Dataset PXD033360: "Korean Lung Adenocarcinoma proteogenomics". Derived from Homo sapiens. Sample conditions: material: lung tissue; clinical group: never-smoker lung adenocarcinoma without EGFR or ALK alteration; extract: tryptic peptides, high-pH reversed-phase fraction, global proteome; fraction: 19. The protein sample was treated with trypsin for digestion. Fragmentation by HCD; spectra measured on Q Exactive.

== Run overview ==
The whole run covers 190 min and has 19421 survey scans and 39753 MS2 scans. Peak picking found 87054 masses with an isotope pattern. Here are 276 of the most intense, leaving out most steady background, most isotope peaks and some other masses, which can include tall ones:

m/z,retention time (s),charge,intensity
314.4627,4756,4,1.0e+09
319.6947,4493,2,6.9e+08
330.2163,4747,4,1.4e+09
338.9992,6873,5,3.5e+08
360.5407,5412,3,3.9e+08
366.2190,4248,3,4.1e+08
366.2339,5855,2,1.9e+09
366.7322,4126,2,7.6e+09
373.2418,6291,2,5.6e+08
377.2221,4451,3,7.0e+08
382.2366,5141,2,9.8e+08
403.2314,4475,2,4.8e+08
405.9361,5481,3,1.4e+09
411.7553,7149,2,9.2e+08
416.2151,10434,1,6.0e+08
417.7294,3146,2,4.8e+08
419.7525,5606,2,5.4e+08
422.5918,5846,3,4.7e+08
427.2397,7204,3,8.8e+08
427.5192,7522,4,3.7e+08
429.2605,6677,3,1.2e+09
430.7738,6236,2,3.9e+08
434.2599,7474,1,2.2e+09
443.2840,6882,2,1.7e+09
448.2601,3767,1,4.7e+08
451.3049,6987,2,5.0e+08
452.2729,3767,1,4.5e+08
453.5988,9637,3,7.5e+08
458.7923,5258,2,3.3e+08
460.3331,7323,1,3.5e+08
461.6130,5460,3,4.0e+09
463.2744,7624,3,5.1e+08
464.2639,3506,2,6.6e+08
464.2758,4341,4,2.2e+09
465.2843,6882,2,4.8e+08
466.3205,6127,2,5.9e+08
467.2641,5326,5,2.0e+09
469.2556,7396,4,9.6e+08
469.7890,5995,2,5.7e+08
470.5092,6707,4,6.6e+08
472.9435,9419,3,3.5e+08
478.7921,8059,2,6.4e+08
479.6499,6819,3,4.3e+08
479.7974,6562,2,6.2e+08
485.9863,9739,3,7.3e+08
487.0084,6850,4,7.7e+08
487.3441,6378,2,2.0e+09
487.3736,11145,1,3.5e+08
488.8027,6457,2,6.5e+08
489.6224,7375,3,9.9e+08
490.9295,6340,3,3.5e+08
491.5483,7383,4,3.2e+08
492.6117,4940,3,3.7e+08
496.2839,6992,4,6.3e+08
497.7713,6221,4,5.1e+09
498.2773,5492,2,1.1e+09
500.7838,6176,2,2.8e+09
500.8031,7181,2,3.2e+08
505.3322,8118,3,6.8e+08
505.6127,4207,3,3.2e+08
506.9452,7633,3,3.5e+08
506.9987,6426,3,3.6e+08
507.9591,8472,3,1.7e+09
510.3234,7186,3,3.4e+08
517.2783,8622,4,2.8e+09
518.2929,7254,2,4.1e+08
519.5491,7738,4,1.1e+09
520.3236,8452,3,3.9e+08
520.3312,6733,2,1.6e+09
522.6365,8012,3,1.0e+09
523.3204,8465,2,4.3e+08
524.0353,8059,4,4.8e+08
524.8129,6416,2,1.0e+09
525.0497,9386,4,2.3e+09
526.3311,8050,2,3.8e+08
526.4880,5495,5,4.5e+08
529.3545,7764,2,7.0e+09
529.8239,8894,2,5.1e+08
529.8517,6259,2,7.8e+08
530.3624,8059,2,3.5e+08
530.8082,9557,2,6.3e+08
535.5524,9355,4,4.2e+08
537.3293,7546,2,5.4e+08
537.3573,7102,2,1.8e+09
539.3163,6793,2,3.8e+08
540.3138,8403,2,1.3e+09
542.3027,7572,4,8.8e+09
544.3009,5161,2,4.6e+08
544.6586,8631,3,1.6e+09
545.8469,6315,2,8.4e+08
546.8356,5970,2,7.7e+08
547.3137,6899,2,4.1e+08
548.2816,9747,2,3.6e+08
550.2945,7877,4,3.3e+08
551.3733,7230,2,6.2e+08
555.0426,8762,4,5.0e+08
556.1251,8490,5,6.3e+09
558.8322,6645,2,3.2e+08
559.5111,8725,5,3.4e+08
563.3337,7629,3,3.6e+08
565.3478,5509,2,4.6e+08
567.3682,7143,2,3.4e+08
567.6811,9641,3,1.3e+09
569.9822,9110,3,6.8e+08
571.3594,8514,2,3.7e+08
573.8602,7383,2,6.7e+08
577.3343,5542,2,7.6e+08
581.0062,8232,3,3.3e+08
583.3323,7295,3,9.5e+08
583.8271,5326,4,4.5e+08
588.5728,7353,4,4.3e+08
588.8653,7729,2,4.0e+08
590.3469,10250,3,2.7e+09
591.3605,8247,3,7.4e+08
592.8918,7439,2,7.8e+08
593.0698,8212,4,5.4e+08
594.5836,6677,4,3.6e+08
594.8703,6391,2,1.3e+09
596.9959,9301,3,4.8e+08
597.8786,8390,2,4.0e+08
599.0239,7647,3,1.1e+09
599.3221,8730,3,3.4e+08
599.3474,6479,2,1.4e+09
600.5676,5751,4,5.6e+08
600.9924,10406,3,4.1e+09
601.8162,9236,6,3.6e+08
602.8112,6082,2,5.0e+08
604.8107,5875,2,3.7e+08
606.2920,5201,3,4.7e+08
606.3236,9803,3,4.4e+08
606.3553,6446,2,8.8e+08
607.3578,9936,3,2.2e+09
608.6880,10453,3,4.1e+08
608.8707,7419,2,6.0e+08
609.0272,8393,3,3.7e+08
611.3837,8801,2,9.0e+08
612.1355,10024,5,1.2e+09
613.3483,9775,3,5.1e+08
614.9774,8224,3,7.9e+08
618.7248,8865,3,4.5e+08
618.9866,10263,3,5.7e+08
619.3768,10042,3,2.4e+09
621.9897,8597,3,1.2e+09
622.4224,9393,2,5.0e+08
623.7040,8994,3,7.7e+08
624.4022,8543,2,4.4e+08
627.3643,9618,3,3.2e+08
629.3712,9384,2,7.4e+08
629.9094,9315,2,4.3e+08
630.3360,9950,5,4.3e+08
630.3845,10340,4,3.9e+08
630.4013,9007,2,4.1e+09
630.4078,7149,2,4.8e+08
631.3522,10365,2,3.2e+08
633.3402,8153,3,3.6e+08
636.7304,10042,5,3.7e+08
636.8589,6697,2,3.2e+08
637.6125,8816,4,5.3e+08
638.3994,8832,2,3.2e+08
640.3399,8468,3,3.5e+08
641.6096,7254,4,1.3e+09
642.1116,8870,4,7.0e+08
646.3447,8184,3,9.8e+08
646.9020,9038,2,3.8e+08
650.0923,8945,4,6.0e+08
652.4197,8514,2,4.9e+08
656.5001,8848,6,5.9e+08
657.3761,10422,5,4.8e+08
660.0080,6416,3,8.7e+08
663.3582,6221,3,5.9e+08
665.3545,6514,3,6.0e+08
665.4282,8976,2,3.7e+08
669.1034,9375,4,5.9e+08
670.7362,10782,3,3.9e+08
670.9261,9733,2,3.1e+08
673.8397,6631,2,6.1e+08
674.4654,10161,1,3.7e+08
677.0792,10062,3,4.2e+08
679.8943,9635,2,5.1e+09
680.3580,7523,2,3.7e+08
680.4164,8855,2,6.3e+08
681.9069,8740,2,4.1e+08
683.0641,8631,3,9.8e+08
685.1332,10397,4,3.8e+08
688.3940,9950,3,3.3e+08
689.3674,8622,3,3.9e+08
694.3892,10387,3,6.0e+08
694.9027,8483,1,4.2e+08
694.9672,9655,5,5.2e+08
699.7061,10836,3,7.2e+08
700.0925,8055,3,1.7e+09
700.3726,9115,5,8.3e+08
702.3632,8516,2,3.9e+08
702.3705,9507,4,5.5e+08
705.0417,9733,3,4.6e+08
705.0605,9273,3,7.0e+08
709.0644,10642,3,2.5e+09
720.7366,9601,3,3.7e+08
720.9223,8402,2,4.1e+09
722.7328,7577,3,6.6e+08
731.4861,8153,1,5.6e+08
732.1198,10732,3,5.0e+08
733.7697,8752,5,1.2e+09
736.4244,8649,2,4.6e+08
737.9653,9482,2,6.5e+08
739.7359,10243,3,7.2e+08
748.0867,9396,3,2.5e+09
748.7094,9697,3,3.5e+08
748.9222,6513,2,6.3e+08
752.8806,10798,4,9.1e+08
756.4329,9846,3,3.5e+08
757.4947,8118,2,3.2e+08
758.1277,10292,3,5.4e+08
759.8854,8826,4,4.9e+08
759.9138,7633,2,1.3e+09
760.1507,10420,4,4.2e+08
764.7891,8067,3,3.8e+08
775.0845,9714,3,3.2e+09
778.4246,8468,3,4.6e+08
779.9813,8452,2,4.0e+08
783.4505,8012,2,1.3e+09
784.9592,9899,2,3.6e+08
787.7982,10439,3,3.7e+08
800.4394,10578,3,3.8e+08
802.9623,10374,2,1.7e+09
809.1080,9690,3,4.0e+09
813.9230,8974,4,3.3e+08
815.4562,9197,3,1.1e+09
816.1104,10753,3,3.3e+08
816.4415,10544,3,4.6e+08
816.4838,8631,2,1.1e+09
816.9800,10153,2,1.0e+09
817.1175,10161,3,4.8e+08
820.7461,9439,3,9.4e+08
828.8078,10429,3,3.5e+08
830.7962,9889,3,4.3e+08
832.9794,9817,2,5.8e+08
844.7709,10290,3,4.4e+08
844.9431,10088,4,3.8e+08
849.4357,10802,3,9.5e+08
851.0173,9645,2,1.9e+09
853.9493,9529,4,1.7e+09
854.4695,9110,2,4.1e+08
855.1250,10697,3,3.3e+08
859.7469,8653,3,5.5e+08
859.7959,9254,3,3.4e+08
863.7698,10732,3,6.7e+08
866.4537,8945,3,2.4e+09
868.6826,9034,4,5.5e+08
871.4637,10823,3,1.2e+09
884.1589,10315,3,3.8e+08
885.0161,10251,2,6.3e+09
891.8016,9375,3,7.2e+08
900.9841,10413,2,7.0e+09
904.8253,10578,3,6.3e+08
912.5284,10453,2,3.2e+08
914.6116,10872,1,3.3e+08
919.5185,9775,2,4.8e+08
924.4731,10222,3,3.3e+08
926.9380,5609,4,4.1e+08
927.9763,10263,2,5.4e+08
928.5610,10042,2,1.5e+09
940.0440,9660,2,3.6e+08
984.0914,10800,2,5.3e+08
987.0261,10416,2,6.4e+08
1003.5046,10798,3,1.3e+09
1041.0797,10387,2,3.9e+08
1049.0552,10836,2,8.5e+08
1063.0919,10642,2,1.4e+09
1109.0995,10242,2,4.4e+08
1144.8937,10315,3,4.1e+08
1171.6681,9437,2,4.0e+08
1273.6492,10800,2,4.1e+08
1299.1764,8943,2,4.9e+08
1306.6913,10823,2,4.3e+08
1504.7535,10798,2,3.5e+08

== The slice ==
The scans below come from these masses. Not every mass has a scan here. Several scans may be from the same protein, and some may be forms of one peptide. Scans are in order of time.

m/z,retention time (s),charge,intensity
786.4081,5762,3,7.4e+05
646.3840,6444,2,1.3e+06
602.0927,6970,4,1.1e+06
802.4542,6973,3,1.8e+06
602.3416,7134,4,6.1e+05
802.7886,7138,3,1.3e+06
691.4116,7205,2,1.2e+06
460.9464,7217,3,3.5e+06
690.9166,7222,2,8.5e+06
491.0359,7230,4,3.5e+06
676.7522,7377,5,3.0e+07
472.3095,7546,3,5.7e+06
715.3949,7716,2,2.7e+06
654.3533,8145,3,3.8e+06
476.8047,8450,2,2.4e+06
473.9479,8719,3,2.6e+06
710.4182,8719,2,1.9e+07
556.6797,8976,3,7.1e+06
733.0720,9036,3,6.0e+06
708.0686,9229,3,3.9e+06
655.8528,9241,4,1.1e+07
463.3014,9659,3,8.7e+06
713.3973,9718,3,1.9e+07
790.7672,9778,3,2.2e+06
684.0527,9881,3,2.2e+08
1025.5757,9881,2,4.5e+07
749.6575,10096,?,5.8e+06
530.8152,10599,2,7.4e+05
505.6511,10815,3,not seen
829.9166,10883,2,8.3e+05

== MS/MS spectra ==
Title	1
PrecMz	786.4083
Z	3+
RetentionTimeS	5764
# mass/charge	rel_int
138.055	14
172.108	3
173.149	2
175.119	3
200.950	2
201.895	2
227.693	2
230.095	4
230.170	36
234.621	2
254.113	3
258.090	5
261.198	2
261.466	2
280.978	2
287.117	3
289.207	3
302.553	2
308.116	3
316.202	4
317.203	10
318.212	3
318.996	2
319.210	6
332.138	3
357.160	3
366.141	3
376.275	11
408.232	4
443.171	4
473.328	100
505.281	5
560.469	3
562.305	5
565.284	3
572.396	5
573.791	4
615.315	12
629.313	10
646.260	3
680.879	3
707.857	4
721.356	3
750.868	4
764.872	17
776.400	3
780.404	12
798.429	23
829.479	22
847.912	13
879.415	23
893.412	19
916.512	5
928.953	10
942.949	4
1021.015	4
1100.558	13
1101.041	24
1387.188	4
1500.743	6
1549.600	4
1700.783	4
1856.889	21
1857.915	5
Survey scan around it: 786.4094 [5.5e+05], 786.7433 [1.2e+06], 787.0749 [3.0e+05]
Explained peaks: y1 +K[+229.1629] (376.275), y2 +P (473.328), y3 +V (572.396), y5 +PC[+57.0215] (829.479), y6 +S (916.512), y17(2+) (1021.015), b1 +[+229.1629]-S (317.203), b3 +TS (505.281), b4 +G (562.305), b6(2+) +PR (408.232), b9(2+) +PGC[+57.0215] (565.284), b10(2+) +Q (629.313), b12(2+) +PS (721.356), b13(2+) +S (764.872), b15(2+) +PC[+57.0215] (893.412), b16(2+) +V (942.949), b6-17 (798.429), a1 (289.207), parent-18(3+) (780.404), int(PC[+57.0215]-28) (230.095), int(PC[+57.0215]) (258.090), int(PC[+57.0215]V) (357.160), int(PGC[+57.0215]Q) (443.171), intact tag (230.170)
Proposed peptide: [+229.1629]-STSGPRPGC[+57.0215]QPSSPC[+57.0215]VPK[+229.1629], 99%
Protein: TRAF-type zinc finger domain-containing protein 1 (TRAFD1, O14545)

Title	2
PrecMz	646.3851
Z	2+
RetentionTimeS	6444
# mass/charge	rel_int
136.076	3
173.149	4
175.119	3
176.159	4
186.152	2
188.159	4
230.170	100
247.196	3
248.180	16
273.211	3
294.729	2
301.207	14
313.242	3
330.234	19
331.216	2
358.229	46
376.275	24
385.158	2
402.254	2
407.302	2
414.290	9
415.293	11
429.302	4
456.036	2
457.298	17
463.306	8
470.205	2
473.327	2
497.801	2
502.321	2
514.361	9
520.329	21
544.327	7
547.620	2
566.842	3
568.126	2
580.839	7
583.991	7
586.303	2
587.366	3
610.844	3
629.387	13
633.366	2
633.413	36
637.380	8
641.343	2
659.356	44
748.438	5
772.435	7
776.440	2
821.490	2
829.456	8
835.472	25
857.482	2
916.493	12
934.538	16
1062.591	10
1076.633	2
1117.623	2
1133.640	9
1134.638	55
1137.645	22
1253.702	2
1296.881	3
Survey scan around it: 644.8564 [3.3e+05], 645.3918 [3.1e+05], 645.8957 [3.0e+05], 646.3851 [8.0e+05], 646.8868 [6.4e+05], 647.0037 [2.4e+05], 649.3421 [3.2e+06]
Explained peaks: y1 +K[+229.1629] (376.275), y2 +S (463.306), y3 +G (520.329), y4 +L (633.413), y5 +D (748.438), y6 +S (835.472), y7 +V (934.538), b1 +[+229.1629]-Q (358.229), b2 +V (457.298), b3 +S (544.327), b4 +D (659.356), b5 +L (772.435), b6 +G (829.456), b7 +S (916.493), y3-18 (502.321), b4-18 (641.343), a1 (330.234), a2 (429.302), parent-18(2+) (637.380), intact tag (230.170)
Proposed peptide: [+229.1629]-QVSDLGSK[+229.1629], 99%
Protein: Transforming acidic coiled-coil-containing protein 2 (TACC2, O95359)

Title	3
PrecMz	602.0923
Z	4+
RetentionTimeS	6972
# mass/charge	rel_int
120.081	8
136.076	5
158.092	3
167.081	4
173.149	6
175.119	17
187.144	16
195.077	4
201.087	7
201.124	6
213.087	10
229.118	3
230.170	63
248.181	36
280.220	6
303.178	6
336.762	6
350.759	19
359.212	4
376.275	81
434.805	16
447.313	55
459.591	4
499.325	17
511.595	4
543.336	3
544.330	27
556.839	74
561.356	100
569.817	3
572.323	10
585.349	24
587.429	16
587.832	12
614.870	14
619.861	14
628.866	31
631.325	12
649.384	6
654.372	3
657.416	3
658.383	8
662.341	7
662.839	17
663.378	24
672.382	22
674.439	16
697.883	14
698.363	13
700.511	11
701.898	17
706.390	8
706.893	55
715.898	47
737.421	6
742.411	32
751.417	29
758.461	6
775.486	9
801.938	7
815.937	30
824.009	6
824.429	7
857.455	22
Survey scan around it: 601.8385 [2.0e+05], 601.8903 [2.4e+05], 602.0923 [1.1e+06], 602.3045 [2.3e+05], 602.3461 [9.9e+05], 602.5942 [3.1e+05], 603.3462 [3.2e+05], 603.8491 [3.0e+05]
Explained peaks: y1 +K[+229.1629] (376.275), y2 +A (447.313), y3 +N (561.356), y4 +L (674.439), y5 +T (775.486), b1 +[+229.1629]-K[+229.1629] (587.429), b2 +L (700.511), b2(2+) (350.759), b4(2+) +PA (434.805), b5(2+) +E (499.325), b6(2+) +N[+0.9840] (556.839), b7(2+) +G (585.349), b8(2+) +S (628.866), b9(2+) +S (672.382), b10(2+) +S (715.898), b11(2+) +A (751.417), b12(2+) +E (815.937), y3-17 (544.330), y4-17 (657.416), y5-17 (758.461), b8-18(2+) (619.861), b9-18(2+) (663.378), b10-18(2+) (706.893), b11-18(2+) (742.411), b13-18(2+) (857.455), int(AE) (201.087), intact tag (230.170)
Proposed peptide: [+229.1629]-K[+229.1629]LPAEN[+0.9840]GSSSAETLNAK[+229.1629], 99%
Protein: Myosin light chain kinase, smooth muscle (MYLK, Q15746)

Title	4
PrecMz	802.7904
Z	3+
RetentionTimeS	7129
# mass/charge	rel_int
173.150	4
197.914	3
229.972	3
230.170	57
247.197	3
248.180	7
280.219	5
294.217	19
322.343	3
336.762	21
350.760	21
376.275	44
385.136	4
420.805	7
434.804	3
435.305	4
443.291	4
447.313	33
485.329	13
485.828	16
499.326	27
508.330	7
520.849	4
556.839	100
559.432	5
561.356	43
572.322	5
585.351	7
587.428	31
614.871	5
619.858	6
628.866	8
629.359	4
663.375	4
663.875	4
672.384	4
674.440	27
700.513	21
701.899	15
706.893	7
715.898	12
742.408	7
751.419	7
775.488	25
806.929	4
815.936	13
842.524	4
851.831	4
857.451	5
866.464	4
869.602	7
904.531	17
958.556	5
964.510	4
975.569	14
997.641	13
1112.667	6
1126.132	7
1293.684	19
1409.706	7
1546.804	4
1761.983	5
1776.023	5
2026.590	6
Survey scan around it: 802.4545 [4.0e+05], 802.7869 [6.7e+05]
Explained peaks: y1 +K[+229.1629] (376.275), y2 +A (447.313), y3 +N (561.356), y4 +L (674.440), y5 +T (775.488), y6 +E (904.531), y7 +A (975.569), y11 (1293.684), b1 +[+229.1629]-K[+229.1629] (587.428), b1(2+) (294.217), b2 +L (700.513), b2(2+) (350.760), b4(2+) +PA (434.804), b5 +E (997.641), b5(2+) (499.326), b6 +N[+0.9840] (1112.667), b6(2+) (556.839), b7(2+) +G (585.351), b8(2+) +S (628.866), b9(2+) +S (672.384), b10(2+) +S (715.898), b11(2+) +A (751.419), b12(2+) +E (815.936), b13(2+) +T (866.464), b8-18(2+) (619.858), b9-18(2+) (663.375), b9-17(2+) (663.875), b10-18(2+) (706.893), b11-18(2+) (742.408), b12-18(2+) (806.929), b13-18(2+) (857.451), a1 (559.432), intact tag (230.170), b4(2+) iso1 (435.305)
Proposed peptide: [+229.1629]-K[+229.1629]LPAEN[+0.9840]GSSSAETLNAK[+229.1629] picked at isotope +1, 90%
Protein: Myosin light chain kinase, smooth muscle (MYLK, Q15746)

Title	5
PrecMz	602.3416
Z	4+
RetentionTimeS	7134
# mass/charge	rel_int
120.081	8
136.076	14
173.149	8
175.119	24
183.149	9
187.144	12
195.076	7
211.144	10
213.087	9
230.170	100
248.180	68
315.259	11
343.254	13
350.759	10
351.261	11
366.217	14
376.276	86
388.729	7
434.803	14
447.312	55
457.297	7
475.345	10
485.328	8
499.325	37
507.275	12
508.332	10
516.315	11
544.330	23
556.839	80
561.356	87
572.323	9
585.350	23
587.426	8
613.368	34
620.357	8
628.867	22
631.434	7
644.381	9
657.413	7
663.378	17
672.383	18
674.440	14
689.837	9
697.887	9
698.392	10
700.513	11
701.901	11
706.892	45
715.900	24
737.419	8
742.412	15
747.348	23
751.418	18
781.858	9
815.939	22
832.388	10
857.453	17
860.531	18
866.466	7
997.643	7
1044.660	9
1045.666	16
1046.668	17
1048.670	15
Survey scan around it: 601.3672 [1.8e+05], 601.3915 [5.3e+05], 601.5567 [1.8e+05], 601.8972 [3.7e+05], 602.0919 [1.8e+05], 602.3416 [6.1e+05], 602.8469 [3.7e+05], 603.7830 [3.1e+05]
Explained peaks: y1 +K[+229.1629] (376.276), y2 +A (447.312), y3 +N (561.356), y4 +L (674.440), b1 +[+229.1629]-K[+229.1629] (587.426), b2 +L (700.513), b2(2+) (350.759), b4(2+) +PA (434.803), b5 +E (997.643), b5(2+) (499.325), b6(2+) +N[+0.9840] (556.839), b7(2+) +G (585.350), b8(2+) +S (628.867), b9(2+) +S (672.383), b10(2+) +S (715.900), b11(2+) +A (751.418), b12(2+) +E (815.939), b13(2+) +T (866.466), y3-17 (544.330), y4-17 (657.413), b8-17(2+) (620.357), b9-18(2+) (663.378), b10-18(2+) (706.892), b11-18(2+) (742.412), b13-18(2+) (857.453), int(LP-28) (183.149), int(LP) (211.144), intact tag (230.170), b2(2+) iso1 (351.261)
Proposed peptide: [+229.1629]-K[+229.1629]LPAEN[+0.9840]GSSSAETLNAK[+229.1629] picked at isotope +1, 90%
Protein: Myosin light chain kinase, smooth muscle (MYLK, Q15746)

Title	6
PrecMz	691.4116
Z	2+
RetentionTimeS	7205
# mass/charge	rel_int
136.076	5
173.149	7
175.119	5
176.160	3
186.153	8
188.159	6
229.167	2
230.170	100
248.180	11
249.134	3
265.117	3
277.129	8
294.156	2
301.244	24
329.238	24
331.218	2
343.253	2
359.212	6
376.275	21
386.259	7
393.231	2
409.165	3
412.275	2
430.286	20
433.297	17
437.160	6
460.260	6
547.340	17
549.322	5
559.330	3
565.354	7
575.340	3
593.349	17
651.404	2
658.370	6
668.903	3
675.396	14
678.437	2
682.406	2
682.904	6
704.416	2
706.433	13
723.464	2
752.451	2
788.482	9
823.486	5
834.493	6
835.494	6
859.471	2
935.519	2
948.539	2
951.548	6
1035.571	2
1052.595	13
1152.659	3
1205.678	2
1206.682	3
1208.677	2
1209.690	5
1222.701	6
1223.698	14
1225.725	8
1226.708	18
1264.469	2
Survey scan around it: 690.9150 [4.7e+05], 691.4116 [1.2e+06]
Explained peaks: y1 +K[+229.1629] (376.275), y2 +G (433.297), y3 +N (547.340), y4 +Q (675.396), y5 +L (788.482), y6 +Y (951.548), y7 +T (1052.595), b1 +[+229.1629]-V (329.238), b2 +T (430.286), b3 +Y (593.349), b4 +L (706.433), b5 +Q (834.493), b6 +N (948.539), y4-17 (658.370), y7-17 (1035.571), b2-18 (412.275), b3-18 (575.340), a1 (301.244), a3 (565.354), a4 (678.437), parent-17(2+) (682.406), int(TY) (265.117), immonium Y (136.076), intact tag (230.170), parent-17(2+) iso1 (682.904), b5 iso1 (835.494)
Proposed peptide: [+229.1629]-VTYLQNGK[+229.1629] picked at isotope +1, 90%
Protein: Low affinity immunoglobulin gamma Fc region receptor III-B (FCGR3B, O75015) (or a close relative)

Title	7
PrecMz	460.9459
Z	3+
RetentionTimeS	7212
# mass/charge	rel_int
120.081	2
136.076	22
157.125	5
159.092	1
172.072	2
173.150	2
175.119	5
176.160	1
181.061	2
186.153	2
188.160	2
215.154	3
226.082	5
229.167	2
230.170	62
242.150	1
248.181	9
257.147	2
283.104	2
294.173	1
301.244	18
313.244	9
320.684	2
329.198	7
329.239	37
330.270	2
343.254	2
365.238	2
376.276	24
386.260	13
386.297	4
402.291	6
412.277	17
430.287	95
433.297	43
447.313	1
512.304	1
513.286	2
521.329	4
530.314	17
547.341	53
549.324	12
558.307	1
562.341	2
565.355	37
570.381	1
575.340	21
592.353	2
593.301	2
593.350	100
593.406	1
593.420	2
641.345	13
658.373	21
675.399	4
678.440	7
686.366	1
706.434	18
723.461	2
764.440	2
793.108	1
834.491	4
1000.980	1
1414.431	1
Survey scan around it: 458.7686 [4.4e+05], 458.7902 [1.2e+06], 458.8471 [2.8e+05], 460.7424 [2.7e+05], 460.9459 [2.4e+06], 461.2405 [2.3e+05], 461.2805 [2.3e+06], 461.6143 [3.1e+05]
Explained peaks: y1 +K[+229.1629] (376.276), y2 +G (433.297), y3 +N (547.341), y4 +Q (675.399), b1 +[+229.1629]-V (329.239), b2 +T (430.287), b3 +Y (593.350), b4 +L (706.434), b5 +Q (834.491), y3-17 (530.314), y4-17 (658.373), b2-18 (412.277), b3-18 (575.340), a1 (301.244), a2 (402.291), a3 (565.355), a4 (678.440), int(NG) (172.072), int(LQ) (242.150), immonium Y (136.076), intact tag (230.170)
Proposed peptide: [+229.1629]-VTYLQNGK[+229.1629], 99%
Protein: Low affinity immunoglobulin gamma Fc region receptor III-B (FCGR3B, O75015) (or a close relative)

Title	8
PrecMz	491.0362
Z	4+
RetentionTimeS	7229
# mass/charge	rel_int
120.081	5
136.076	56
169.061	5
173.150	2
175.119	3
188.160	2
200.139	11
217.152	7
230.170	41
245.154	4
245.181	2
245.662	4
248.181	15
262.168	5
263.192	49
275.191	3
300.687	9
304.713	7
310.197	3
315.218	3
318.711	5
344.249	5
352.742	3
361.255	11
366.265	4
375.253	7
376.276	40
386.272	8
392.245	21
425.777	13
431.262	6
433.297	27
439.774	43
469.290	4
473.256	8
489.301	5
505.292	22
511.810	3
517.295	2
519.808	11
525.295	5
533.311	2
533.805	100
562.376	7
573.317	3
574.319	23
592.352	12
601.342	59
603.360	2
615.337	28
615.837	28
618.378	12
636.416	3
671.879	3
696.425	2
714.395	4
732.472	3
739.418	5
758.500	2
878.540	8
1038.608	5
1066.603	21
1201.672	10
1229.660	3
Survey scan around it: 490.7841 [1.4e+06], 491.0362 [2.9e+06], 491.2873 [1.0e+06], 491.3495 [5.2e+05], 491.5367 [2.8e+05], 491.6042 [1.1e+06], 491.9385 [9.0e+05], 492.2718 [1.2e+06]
Explained peaks: y1 +K[+229.1629] (376.276), y2 +G (433.297), y2(2+) (217.152), y3(2+) +G (245.662), y4 +Q (618.378), b1 +[+229.1629]-R (386.272), b2(2+) +H (262.168), b3 +L (636.416), b3(2+) (318.711), b4(2+) +I (375.253), b5 +E (878.540), b5(2+) (439.774), b6(2+) +M (505.292), b7 +G (1066.603), b7(2+) (533.805), b8 +Y (1229.660), b8(2+) (615.337), b9(2+) +L (671.879), b3-17(2+) (310.197), b4-17 (732.472), b5-17(2+) (431.262), b7-17(2+) (525.295), a7 (1038.608), a8 (1201.672), immonium Y (136.076), intact tag (230.170), b8(2+) iso1 (615.837)
Proposed peptide: [+229.1629]-RHLIEMGYLQGGK[+229.1629] picked at isotope +1, 99%
Protein: N-acylneuraminate cytidylyltransferase (CMAS, Q8NFW8)

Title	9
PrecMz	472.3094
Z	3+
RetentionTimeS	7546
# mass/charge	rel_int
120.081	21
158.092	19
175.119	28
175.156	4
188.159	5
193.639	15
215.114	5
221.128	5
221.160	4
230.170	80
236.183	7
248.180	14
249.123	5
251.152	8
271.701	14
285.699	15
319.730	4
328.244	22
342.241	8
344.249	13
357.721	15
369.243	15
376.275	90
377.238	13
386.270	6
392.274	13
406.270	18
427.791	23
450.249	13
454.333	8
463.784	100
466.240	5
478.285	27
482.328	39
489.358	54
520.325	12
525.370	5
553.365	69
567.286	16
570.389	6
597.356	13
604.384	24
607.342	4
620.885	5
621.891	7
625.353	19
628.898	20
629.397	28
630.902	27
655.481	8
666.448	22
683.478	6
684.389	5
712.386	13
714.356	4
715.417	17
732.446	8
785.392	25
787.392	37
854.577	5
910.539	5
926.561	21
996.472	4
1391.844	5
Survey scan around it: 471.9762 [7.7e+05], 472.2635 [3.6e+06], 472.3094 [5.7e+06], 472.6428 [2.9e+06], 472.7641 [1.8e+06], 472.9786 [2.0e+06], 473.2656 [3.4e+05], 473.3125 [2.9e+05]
Explained peaks: y1 +K[+229.1629] (376.275), y2 +L (489.358), y3 +D (604.384), y4 +Q (732.446), b1 +[+229.1629]-R (386.270), b1(2+) (193.639), b3 +LA (570.389), b3(2+) (285.699), b4 +I (683.478), b4(2+) (342.241), b5(2+) +Q (406.270), b6 +D (926.561), b6(2+) (463.784), b7(2+) +L (520.325), y4-17 (715.417), y4-18(2+) (357.721), b2-17 (482.328), b3-17 (553.365), b4-17 (666.448), a4 (655.481), intact tag (230.170)
Proposed peptide: [+229.1629]-RLAIQDLK[+229.1629], 99%
Protein: Integrator complex subunit 7 (INTS7, Q9NVH2)

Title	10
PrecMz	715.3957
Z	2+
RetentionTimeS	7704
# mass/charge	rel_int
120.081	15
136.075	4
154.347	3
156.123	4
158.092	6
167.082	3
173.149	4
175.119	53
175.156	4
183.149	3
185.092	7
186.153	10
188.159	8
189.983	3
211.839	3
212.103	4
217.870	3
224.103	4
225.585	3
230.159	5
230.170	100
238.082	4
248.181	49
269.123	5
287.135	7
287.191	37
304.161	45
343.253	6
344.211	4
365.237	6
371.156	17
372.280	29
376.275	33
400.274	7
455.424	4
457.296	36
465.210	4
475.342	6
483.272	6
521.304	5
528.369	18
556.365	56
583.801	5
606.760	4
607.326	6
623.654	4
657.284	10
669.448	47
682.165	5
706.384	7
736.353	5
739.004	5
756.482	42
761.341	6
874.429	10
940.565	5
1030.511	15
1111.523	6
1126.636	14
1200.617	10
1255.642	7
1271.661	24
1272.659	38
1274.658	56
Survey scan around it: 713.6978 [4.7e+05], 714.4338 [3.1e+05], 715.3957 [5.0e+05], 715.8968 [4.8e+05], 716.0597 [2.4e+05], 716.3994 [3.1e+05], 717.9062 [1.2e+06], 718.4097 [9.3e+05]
Explained peaks: y1 +R (175.119), y2 +E (304.161), y7 (761.341), y8 +L (874.429), y10 +GV (1030.511), b1 +[+229.1629]-G (287.191), b2 +L (400.274), b3 +G (457.296), b4 +V (556.365), b5 +L (669.448), b6 +S (756.482), b8 +PS (940.565), b10 +GE (1126.636), y1-17 (158.092), y2-17 (287.135), y6-17 (657.284), a2 (372.280), a4 (528.369), parent-18(2+) (706.384), int(SP-18) (167.082), int(SP) (185.092), int(PSGE) (371.156), intact tag (230.170)
Proposed peptide: [+229.1629]-GLGVLSPSGEER, 99%
Protein: Myosin light chain kinase, smooth muscle (MYLK, Q15746)

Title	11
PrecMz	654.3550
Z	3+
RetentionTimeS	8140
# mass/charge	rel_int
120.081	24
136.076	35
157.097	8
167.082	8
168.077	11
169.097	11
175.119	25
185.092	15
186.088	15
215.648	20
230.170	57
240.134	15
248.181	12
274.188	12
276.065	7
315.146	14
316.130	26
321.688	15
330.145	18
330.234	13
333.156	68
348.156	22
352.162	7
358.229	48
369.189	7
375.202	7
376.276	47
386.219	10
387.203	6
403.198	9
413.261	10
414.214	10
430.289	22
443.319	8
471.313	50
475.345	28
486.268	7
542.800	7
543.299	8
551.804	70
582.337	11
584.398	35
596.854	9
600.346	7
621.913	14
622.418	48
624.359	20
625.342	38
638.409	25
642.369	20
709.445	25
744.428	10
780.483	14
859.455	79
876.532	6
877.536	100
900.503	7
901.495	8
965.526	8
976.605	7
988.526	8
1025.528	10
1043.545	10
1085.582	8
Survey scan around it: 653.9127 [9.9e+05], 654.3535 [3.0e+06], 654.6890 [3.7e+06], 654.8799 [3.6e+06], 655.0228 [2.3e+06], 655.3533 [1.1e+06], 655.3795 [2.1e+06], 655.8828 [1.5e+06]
Explained peaks: y1 +R (175.119), y2 +V (274.188), y3 +R (430.289), y3(2+) (215.648), y5 +PD (642.369), y5(2+) (321.688), y9(2+) (551.804), b1 +[+229.1629]-Q (358.229), b2 +L (471.313), b3 +I (584.398), b4 +C[+57.0215] (744.428), b5 +D (859.455), b7 +PS (1043.545), y3-17 (413.261), y5-18 (624.359), y5-17 (625.342), y7-18 (900.503), y7-17 (901.495), y8-17 (988.526), y9-17 (1085.582), y9-18(2+) (542.800), b7-18 (1025.528), a1 (330.234), a2 (443.319), int(PS-28) (157.097), int(PS-18) (167.082), int(PS) (185.092), int(C[+57.0215]D) (276.065), int(PSY-18) (330.145), int(PSY) (348.156), int(PDR) (369.189), immonium Y (136.076), intact tag (230.170), y9-18(2+) iso1 (543.299)
Proposed peptide: [+229.1629]-QLIC[+57.0215]DPSYIPDRVR, 99%
Protein: Rab GDP dissociation inhibitor alpha (GDI1, P31150)

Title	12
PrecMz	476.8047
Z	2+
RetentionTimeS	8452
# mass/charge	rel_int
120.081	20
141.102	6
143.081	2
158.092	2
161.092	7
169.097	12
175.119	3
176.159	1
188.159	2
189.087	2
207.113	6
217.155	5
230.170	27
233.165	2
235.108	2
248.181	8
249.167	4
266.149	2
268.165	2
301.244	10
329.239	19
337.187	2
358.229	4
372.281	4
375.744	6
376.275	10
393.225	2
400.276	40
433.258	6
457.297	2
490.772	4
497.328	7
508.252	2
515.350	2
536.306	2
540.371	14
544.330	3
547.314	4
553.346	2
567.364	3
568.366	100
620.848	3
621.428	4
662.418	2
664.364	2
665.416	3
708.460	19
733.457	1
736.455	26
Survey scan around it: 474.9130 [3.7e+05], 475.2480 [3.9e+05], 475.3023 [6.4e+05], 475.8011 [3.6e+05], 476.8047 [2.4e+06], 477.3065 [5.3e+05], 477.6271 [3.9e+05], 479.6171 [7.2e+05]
Explained peaks: y2 +VV (217.155), b1 +[+229.1629]-V (329.239), b2 +A (400.276), b3 +P (497.328), b4 +A (568.366), b5 +P (665.416), b6 +A (736.455), a1 (301.244), a2 (372.281), a4 (540.371), a6 (708.460), int(AP-28) (141.102), int(AP) (169.097), int(PAP) (266.149), int(PAV) (268.165), int(APAP) (337.187), intact tag (230.170)
Proposed peptide: [+229.1629]-VAPAPAVV, 98%
Protein: Large ribosomal subunit protein eL8 (RPL7A, P62424)

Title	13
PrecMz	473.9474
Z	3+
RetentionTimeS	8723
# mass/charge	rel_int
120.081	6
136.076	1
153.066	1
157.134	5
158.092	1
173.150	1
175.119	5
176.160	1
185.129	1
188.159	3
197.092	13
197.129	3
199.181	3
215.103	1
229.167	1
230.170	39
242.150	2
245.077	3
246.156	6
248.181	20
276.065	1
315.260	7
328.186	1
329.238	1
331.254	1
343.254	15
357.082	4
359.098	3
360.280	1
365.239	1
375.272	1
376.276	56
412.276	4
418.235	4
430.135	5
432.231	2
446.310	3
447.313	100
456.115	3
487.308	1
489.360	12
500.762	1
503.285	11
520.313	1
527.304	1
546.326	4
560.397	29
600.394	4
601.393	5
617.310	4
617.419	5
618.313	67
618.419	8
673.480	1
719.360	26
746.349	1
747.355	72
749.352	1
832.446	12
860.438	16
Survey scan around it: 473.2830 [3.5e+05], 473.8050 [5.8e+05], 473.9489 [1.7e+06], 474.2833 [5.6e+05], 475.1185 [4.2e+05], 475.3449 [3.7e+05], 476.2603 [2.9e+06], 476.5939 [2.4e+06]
Explained peaks: y1 +K[+229.1629] (376.276), y2 +A (447.313), y3 +I (560.397), y4 +L (673.480), b1 +[+229.1629]-I (343.254), b2 +C[+57.0215] (503.285), b3 +D (618.313), b4 +E (747.355), b5 +L (860.438), a1 (315.260), a4 (719.360), a5 (832.446), int(IA-28) (157.134), int(IA) (185.129), int(DE) (245.077), int(C[+57.0215]D) (276.065), intact tag (230.170)
Proposed peptide: [+229.1629]-IC[+57.0215]DELIAK[+229.1629], 99%
Protein: Transforming acidic coiled-coil-containing protein 2 (TACC2, O95359) (or a close relative)

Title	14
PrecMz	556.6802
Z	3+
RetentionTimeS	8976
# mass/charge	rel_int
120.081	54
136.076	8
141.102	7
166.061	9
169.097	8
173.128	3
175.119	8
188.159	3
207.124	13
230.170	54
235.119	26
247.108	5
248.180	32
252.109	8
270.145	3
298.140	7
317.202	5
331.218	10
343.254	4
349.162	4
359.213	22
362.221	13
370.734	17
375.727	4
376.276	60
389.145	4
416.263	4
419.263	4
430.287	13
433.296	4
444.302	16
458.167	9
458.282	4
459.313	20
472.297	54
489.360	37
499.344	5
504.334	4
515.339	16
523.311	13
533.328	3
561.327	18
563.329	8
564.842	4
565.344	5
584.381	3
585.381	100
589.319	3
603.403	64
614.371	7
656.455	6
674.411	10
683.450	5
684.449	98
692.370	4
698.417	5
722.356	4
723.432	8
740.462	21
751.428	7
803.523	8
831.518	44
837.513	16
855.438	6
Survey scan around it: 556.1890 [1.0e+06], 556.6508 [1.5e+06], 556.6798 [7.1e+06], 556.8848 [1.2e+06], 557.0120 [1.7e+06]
Explained peaks: y1 +K[+229.1629] (376.276), y2 +L (489.360), y3 +N (603.403), y4 +H (740.462), y4(2+) (370.734), y5 +P (837.513), y5(2+) (419.263), b1 +[+229.1629]-E (359.213), b2 +L (472.297), b3 +I (585.381), b4 +V (684.449), b5 +F (831.518), y4-17 (723.432), y4-17(2+) (362.221), a1 (331.218), a2 (444.302), a4 (656.455), a5 (803.523), int(PH-28) (207.124), int(PH) (235.119), int(HN) (252.109), int(PHN) (349.162), immonium F (120.081), intact tag (230.170)
Proposed peptide: [+229.1629]-ELIVFPHNLK[+229.1629], 99%
Protein: Nesprin-3 (SYNE3, Q6ZMZ3)

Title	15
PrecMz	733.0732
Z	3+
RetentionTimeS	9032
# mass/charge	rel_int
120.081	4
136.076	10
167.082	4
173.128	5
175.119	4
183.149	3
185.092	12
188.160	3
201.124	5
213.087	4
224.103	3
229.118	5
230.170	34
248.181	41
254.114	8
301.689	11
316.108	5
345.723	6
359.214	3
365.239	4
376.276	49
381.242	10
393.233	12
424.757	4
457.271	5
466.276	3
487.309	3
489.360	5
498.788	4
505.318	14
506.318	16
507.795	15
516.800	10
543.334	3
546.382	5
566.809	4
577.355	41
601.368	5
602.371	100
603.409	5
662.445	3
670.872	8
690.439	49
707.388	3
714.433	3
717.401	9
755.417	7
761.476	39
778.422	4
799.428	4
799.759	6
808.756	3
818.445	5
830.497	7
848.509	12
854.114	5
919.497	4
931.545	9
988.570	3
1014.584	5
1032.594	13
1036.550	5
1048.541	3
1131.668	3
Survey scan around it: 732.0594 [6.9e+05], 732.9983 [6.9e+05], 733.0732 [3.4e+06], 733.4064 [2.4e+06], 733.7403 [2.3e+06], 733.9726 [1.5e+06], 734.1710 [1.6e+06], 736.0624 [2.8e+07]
Explained peaks: y1 +K[+229.1629] (376.276), y2 +E (505.318), y3 +P (602.371), y3(2+) (301.689), y4 +D (717.401), y5 +T (818.445), y6 +T (919.497), y7 +E (1048.541), b1 +[+229.1629]-Y (393.233), b2 +I (506.318), b3 +A (577.355), b4 +I (690.439), b5 +A (761.476), b6 +S (848.509), y2-18 (487.309), b6-18 (830.497), b7-18 (931.545), b8-18 (1032.594), b9-18 (1131.668), a1 (365.239), a4 (662.445), int(TV-28) (173.128), int(DP-28) (185.092), int(TV) (201.124), int(DP) (213.087), int(VE) (229.118), immonium Y (136.076), intact tag (230.170)
Proposed peptide: [+229.1629]-YIAIASTTVETTDPEK[+229.1629], 99%
Protein: Rab GDP dissociation inhibitor alpha (GDI1, P31150)

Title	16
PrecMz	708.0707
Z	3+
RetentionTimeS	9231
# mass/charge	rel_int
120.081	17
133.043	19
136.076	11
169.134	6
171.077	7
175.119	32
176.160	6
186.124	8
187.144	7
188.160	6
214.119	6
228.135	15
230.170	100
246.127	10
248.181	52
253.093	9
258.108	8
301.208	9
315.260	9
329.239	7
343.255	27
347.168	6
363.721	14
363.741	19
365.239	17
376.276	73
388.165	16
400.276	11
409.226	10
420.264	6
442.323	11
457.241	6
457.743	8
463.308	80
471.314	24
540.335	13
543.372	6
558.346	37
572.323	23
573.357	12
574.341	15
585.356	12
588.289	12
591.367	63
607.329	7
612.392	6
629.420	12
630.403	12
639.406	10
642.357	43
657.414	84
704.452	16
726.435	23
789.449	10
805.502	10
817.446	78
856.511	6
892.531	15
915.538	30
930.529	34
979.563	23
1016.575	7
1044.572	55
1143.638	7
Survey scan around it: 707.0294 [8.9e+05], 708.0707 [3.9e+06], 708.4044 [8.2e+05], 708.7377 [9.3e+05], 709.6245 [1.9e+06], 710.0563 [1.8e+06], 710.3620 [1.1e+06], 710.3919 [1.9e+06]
Explained peaks: y1 +K[+229.1629] (376.276), y2 +S (463.308), y3 +Q (591.367), y4 +L (704.452), y5 +T (805.502), y6 +S (892.531), y7 +S (979.563), b1 +[+229.1629]-I (343.255), b2 +Q (471.314), b3 +S (558.346), b4 +V (657.414), b5 +C[+57.0215] (817.446), b6 +L (930.529), b7 +N (1044.572), b8 +V (1143.638), y3-18 (573.357), y3-17 (574.341), b3-18 (540.335), b4-18 (639.406), a1 (315.260), a4 (629.420), a5 (789.449), a7 (1016.575), int(NV-28) (186.124), int(NV) (214.119), int(LN) (228.135), int(C[+57.0215]LN) (388.165), immonium C(cam) (133.043), intact tag (230.170)
Proposed peptide: [+229.1629]-IQSVC[+57.0215]LNVSSTLQSK[+229.1629], 99%
Protein: Integrator complex subunit 7 (INTS7, Q9NVH2)

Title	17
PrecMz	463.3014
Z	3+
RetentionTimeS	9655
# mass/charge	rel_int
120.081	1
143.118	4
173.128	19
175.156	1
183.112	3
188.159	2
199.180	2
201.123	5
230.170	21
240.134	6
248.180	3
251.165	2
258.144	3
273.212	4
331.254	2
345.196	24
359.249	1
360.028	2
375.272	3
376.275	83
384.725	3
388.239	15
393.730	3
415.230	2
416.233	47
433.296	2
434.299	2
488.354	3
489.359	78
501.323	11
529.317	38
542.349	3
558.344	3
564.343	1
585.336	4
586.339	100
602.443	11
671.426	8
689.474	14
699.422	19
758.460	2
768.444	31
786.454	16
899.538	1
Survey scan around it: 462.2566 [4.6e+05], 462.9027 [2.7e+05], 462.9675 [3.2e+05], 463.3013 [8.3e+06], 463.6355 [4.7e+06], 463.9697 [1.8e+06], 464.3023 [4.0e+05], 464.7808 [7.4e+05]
Explained peaks: y1 +K[+229.1629] (376.275), y2 +L (489.359), y3 +L (602.443), y4 +S (689.474), b1 +[+229.1629]-D (345.196), b2 +A (416.233), b3 +I (529.317), b4 +G (586.339), b5 +I (699.422), b6 +S (786.454), b7 +L (899.538), y1-17 (359.249), b6-18 (768.444), a2 (388.239), a3 (501.323), a4 (558.344), a5 (671.426), a6 (758.460), int(IS-28) (173.128), int(IS-18) (183.112), int(IS) (201.123), int(GIS-18) (240.134), int(GIS) (258.144), intact tag (230.170)
Proposed peptide: [+229.1629]-DAIGISLLK[+229.1629], 99%
Protein: N-acylneuraminate cytidylyltransferase (CMAS, Q8NFW8)

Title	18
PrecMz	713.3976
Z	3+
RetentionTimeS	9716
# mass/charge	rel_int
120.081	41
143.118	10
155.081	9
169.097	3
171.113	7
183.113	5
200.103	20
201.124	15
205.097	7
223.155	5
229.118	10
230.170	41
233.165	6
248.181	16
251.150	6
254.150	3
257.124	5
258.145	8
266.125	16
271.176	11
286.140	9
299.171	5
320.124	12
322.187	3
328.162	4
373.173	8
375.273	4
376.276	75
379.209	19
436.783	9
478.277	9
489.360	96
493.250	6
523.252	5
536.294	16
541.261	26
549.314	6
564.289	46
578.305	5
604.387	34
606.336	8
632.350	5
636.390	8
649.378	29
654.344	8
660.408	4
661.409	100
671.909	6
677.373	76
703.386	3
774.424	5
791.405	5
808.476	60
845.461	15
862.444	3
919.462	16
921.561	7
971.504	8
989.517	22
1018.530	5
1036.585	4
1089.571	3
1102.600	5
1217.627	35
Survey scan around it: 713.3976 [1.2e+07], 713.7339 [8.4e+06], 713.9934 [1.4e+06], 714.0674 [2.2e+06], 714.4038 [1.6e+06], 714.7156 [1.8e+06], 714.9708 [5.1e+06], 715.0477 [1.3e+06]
Explained peaks: y1 +K[+229.1629] (376.276), y2 +L (489.360), y3 +D (604.387), y4 +G (661.409), y5 +F (808.476), y6 +I (921.561), y7 +D (1036.585), b3 +AGA (200.103), b4 +V (299.171), b7 +GAH (564.289), b8 +L (677.373), b9 +P (774.424), b10 +A (845.461), b12 +SG (989.517), b13 +L (1102.600), b14 +D (1217.627), b12-18 (971.504), a4 (271.176), a7 (536.294), a8 (649.378), int(AV-28) (143.118), int(PA) (169.097), int(AV) (171.113), int(LD-28) (201.124), int(FG) (205.097), int(HL-28) (223.155), int(LD) (229.118), int(HL) (251.150), int(SGL) (258.145), int(GAH) (266.125), int(GLD) (286.140), int(FGD) (320.124), int(AHL) (322.187), int(SGLD) (373.173), int(GAHL) (379.209), int(PASGLD) (541.261), immonium F (120.081), intact tag (230.170)
Proposed peptide: AGAVGAHLPASGLDIFGDLK[+229.1629], 99%
Protein: Signal peptidase complex catalytic subunit SEC11C (SEC11C, Q9BY50)

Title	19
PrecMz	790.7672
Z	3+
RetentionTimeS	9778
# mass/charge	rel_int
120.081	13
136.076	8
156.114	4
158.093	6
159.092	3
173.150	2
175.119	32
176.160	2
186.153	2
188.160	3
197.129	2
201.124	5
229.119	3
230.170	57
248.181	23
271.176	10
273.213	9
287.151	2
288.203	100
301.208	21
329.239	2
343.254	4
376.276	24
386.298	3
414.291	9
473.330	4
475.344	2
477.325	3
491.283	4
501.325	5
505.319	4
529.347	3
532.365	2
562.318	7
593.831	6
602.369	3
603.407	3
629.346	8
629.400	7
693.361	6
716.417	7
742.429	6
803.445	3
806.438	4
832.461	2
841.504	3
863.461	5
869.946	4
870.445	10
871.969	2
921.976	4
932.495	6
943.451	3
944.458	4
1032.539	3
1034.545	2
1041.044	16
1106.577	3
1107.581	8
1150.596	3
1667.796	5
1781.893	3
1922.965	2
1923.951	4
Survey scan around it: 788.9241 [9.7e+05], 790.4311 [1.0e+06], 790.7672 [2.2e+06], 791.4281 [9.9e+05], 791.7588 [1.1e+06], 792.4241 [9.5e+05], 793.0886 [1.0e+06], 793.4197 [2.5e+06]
Explained peaks: y1 +R (175.119), y2 +L (288.203), y5 +ILD (629.400), b1 +[+229.1629]-A (301.208), b2 +I (414.291), b3 +S (501.325), b4 +T (602.369), b5 +N (716.417), b6 +S (803.445), b7 +E (932.495), b14(2+) (869.946), y1-17 (158.093), y2-17 (271.176), a1 (273.213), a2 (386.298), a3 (473.330), int(IS) (201.124), int(DI) (229.119), immonium F (120.081), intact tag (230.170), b14(2+) iso1 (870.445)
Proposed peptide: [+229.1629]-AISTNSELSTFRSDILDLR picked at isotope +3, 99%
Protein: Collectin-12 (COLEC12, Q5KU26)

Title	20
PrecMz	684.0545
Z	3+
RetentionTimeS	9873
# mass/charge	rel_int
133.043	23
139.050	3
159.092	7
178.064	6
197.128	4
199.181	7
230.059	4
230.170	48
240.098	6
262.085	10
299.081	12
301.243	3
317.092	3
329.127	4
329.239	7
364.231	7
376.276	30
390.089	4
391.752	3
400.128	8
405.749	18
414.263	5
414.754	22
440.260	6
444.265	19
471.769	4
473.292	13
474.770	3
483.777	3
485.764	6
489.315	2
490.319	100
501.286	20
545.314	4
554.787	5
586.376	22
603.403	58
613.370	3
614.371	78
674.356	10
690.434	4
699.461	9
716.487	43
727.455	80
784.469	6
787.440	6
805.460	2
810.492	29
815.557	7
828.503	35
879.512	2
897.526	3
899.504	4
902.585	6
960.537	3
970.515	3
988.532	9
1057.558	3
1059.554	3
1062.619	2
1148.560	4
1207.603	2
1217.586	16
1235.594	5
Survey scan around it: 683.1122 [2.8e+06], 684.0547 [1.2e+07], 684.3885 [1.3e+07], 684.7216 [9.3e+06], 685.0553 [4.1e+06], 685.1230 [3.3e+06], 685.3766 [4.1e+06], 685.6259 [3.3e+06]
Explained peaks: y1 +K[+229.1629] (376.276), y2 +N (490.319), y3 +I (603.403), y4 +L (716.487), y5 +V (815.557), y6 +S (902.585), y7 +C[+57.0215] (1062.619), b1 +[+229.1629]-V (329.239), b2 +D (444.265), b3 +G (501.286), b4 +L (614.371), b5 +L (727.455), b6 +T (828.503), b7 +C[+57.0215] (988.532), b8 +C[+57.0215] (1148.560), b9 +S (1235.594), y3-17 (586.376), y4-17 (699.461), b6-18 (810.492), b7-18 (970.515), b9-18 (1217.586), a1 (301.243), a3 (473.292), a7 (960.537), a9 (1207.603), int(TC[+57.0215]) (262.085), immonium C(cam) (133.043), intact tag (230.170)
Proposed peptide: [+229.1629]-VDGLLTC[+57.0215]C[+57.0215]SVLINK[+229.1629], 99%
Protein: N(G),N(G)-dimethylarginine dimethylaminohydrolase 1 (DDAH1, O94760)

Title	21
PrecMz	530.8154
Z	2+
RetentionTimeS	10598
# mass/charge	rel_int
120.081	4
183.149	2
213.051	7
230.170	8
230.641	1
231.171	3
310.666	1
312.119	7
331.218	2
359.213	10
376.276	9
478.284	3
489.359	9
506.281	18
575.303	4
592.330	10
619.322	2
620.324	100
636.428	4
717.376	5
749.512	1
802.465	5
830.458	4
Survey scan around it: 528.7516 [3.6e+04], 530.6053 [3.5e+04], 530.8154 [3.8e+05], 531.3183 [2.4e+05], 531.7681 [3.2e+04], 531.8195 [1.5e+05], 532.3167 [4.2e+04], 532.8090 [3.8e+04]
Explained peaks: y2 +VI (231.171), b1 +[+229.1629]-E (359.213), b2 +F (506.281), b3 +N (620.324), b4 +P (717.376), b5 +L (830.458), a1 (331.218), a2 (478.284), a3 (592.330), a5 (802.465), immonium F (120.081), intact tag (230.170)
Proposed peptide: [+229.1629]-EFNPLVI, 95%
Protein: Coagulation factor V (F5, P12259)

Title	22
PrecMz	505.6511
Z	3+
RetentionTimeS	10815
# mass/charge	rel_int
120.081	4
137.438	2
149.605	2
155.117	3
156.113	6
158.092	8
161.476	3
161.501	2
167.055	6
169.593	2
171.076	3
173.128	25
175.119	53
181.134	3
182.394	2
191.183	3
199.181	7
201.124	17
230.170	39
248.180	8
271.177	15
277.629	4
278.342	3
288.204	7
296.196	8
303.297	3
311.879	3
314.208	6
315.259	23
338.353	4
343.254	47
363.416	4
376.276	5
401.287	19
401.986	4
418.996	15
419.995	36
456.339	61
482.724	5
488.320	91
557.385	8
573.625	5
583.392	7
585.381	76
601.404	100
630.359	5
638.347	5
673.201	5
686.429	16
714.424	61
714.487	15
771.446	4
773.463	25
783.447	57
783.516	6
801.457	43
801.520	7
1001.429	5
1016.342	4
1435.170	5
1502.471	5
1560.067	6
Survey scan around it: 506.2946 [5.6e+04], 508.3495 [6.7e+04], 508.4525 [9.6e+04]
Explained peaks: y1 +R (175.119), y2 +I (288.204), y3 +L (401.287), y4 +S (488.320), y5 +L (601.404), y6 +L (714.487), y7 +S (801.520), b1 +[+229.1629]-L (343.254), b2 +L (456.339), b3 +E (585.381), b4 +E (714.424), b5 +S (801.457), y1-17 (158.092), y2-17 (271.177), y5-18 (583.392), y7-18 (783.516), b5-18 (783.447), a1 (315.259), a3 (557.385), a4 (686.429), a5 (773.463), int(SL-28) (173.128), int(SL) (201.124), int(SLL-18) (296.196), int(SLL) (314.208), intact tag (230.170)
Proposed peptide: [+229.1629]-LLEESLLSLIR, 99%
Protein: Nesprin-3 (SYNE3, Q6ZMZ3)

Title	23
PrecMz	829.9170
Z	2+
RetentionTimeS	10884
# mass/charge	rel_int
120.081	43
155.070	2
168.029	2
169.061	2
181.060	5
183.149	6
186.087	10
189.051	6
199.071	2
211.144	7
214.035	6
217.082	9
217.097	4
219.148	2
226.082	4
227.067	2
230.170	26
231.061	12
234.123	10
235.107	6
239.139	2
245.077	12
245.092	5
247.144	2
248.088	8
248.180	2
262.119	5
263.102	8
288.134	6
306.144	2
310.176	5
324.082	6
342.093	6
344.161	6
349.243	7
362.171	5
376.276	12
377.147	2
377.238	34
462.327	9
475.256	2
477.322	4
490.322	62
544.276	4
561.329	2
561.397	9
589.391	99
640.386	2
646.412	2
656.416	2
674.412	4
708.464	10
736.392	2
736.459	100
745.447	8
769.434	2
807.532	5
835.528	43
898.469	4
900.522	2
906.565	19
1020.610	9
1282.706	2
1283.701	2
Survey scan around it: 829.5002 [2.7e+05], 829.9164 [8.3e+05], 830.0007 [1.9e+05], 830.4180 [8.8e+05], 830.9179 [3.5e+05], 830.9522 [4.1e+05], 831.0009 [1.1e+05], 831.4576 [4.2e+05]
Explained peaks: y2 +ND (248.088), b1 +[+229.1629]-F (377.238), b2 +L (490.322), b3 +V (589.391), b4 +F (736.459), b5 +V (835.528), b6 +A (906.565), b7 +N (1020.610), b9 +FD (1282.706), y2-17 (231.061), a1 (349.243), a2 (462.327), a3 (561.397), a4 (708.464), a5 (807.532), int(AN) (186.087), int(DE-28) (217.082), int(VF-28) (219.148), int(DE-18) (227.067), int(NF-28) (234.123), int(FD-28) (235.107), int(DE) (245.077), int(VF) (247.144), int(NF) (262.119), int(FD) (263.102), int(NFD) (377.147), immonium F (120.081), intact tag (230.170), b9 iso1 (1283.701)
Proposed peptide: [+229.1629]-FLVFVANFDEND, 99%
Protein: Rab GDP dissociation inhibitor alpha (GDI1, P31150)

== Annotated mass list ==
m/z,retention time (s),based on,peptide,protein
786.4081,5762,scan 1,[+229.1629]-STSGPRPGC[+57.0215]QPSSPC[+57.0215]VPK[+229.1629],TRAFD1
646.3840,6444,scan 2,[+229.1629]-QVSDLGSK[+229.1629],TACC2
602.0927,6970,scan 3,[+229.1629]-K[+229.1629]LPAEN[+0.9840]GSSSAETLNAK[+229.1629],MYLK
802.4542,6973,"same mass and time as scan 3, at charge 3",[+229.1629]-K[+229.1629]LPAEN[+0.9840]GSSSAETLNAK[+229.1629],MYLK
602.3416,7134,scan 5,[+229.1629]-K[+229.1629]LPAEN[+0.9840]GSSSAETLNAK[+229.1629] picked at isotope +1,MYLK
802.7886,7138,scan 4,[+229.1629]-K[+229.1629]LPAEN[+0.9840]GSSSAETLNAK[+229.1629] picked at isotope +1,MYLK
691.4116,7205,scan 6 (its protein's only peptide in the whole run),[+229.1629]-VTYLQNGK[+229.1629] picked at isotope +1,FCGR3B (or a close relative) (rests on one peptide)
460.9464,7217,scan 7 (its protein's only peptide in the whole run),[+229.1629]-VTYLQNGK[+229.1629],FCGR3B (or a close relative) (rests on one peptide)
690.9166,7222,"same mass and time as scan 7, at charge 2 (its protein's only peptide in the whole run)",[+229.1629]-VTYLQNGK[+229.1629],FCGR3B (or a close relative) (rests on one peptide)
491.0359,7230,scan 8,[+229.1629]-RHLIEMGYLQGGK[+229.1629] picked at isotope +1,CMAS
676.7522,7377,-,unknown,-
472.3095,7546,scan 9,[+229.1629]-RLAIQDLK[+229.1629],INTS7
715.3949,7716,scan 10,[+229.1629]-GLGVLSPSGEER,MYLK
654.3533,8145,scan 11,[+229.1629]-QLIC[+57.0215]DPSYIPDRVR,GDI1
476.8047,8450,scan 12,[+229.1629]-VAPAPAVV,RPL7A
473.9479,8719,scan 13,[+229.1629]-IC[+57.0215]DELIAK[+229.1629],TACC2 (or a close relative)
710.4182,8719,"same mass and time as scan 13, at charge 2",[+229.1629]-IC[+57.0215]DELIAK[+229.1629],TACC2 (or a close relative)
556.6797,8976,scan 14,[+229.1629]-ELIVFPHNLK[+229.1629],SYNE3
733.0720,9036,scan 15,[+229.1629]-YIAIASTTVETTDPEK[+229.1629],GDI1
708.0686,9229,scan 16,[+229.1629]-IQSVC[+57.0215]LNVSSTLQSK[+229.1629],INTS7
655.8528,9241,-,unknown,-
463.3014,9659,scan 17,[+229.1629]-DAIGISLLK[+229.1629],CMAS
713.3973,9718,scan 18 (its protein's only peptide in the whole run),AGAVGAHLPASGLDIFGDLK[+229.1629],SEC11C (rests on one peptide)
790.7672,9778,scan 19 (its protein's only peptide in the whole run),[+229.1629]-AISTNSELSTFRSDILDLR picked at isotope +3,COLEC12 (rests on one peptide)
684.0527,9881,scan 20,[+229.1629]-VDGLLTC[+57.0215]C[+57.0215]SVLINK[+229.1629],DDAH1
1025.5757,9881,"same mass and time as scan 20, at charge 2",[+229.1629]-VDGLLTC[+57.0215]C[+57.0215]SVLINK[+229.1629],DDAH1
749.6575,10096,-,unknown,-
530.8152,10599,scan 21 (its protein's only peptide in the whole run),[+229.1629]-EFNPLVI,F5 (rests on one peptide)
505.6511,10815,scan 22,[+229.1629]-LLEESLLSLIR,SYNE3
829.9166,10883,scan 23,[+229.1629]-FLVFVANFDEND,GDI1

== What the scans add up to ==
- Scans 2 and 13: 2 peptides of Transforming acidic coiled-coil-containing protein 2 (TACC2, O95359). These scans cover residues 471-478 and 2937-2944 of its 2948 residues. 1 of the peptides could also come from a close relative.
- Scans 3, 4, 5 and 10: 2 peptides of Myosin light chain kinase, smooth muscle (MYLK, Q15746). These scans cover residues 360-371 and 990-1006 of its 1914 residues.
- Scans 8 and 17: 2 peptides of N-acylneuraminate cytidylyltransferase (CMAS, Q8NFW8). These scans cover residues 222-234 and 307-315 of its 434 residues.
- Scans 9 and 16: 2 peptides of Integrator complex subunit 7 (INTS7, Q9NVH2). These scans cover residues 270-277 and 847-861 of its 962 residues.
- Scans 11, 15 and 23: 3 peptides of Rab GDP dissociation inhibitor alpha (GDI1, P31150). These scans cover residues 143-154, 279-292 and 349-364 of its 447 residues.
- Scans 14 and 22: 2 peptides of Nesprin-3 (SYNE3, Q6ZMZ3). These scans cover residues 401-410 and 742-752 of its 975 residues.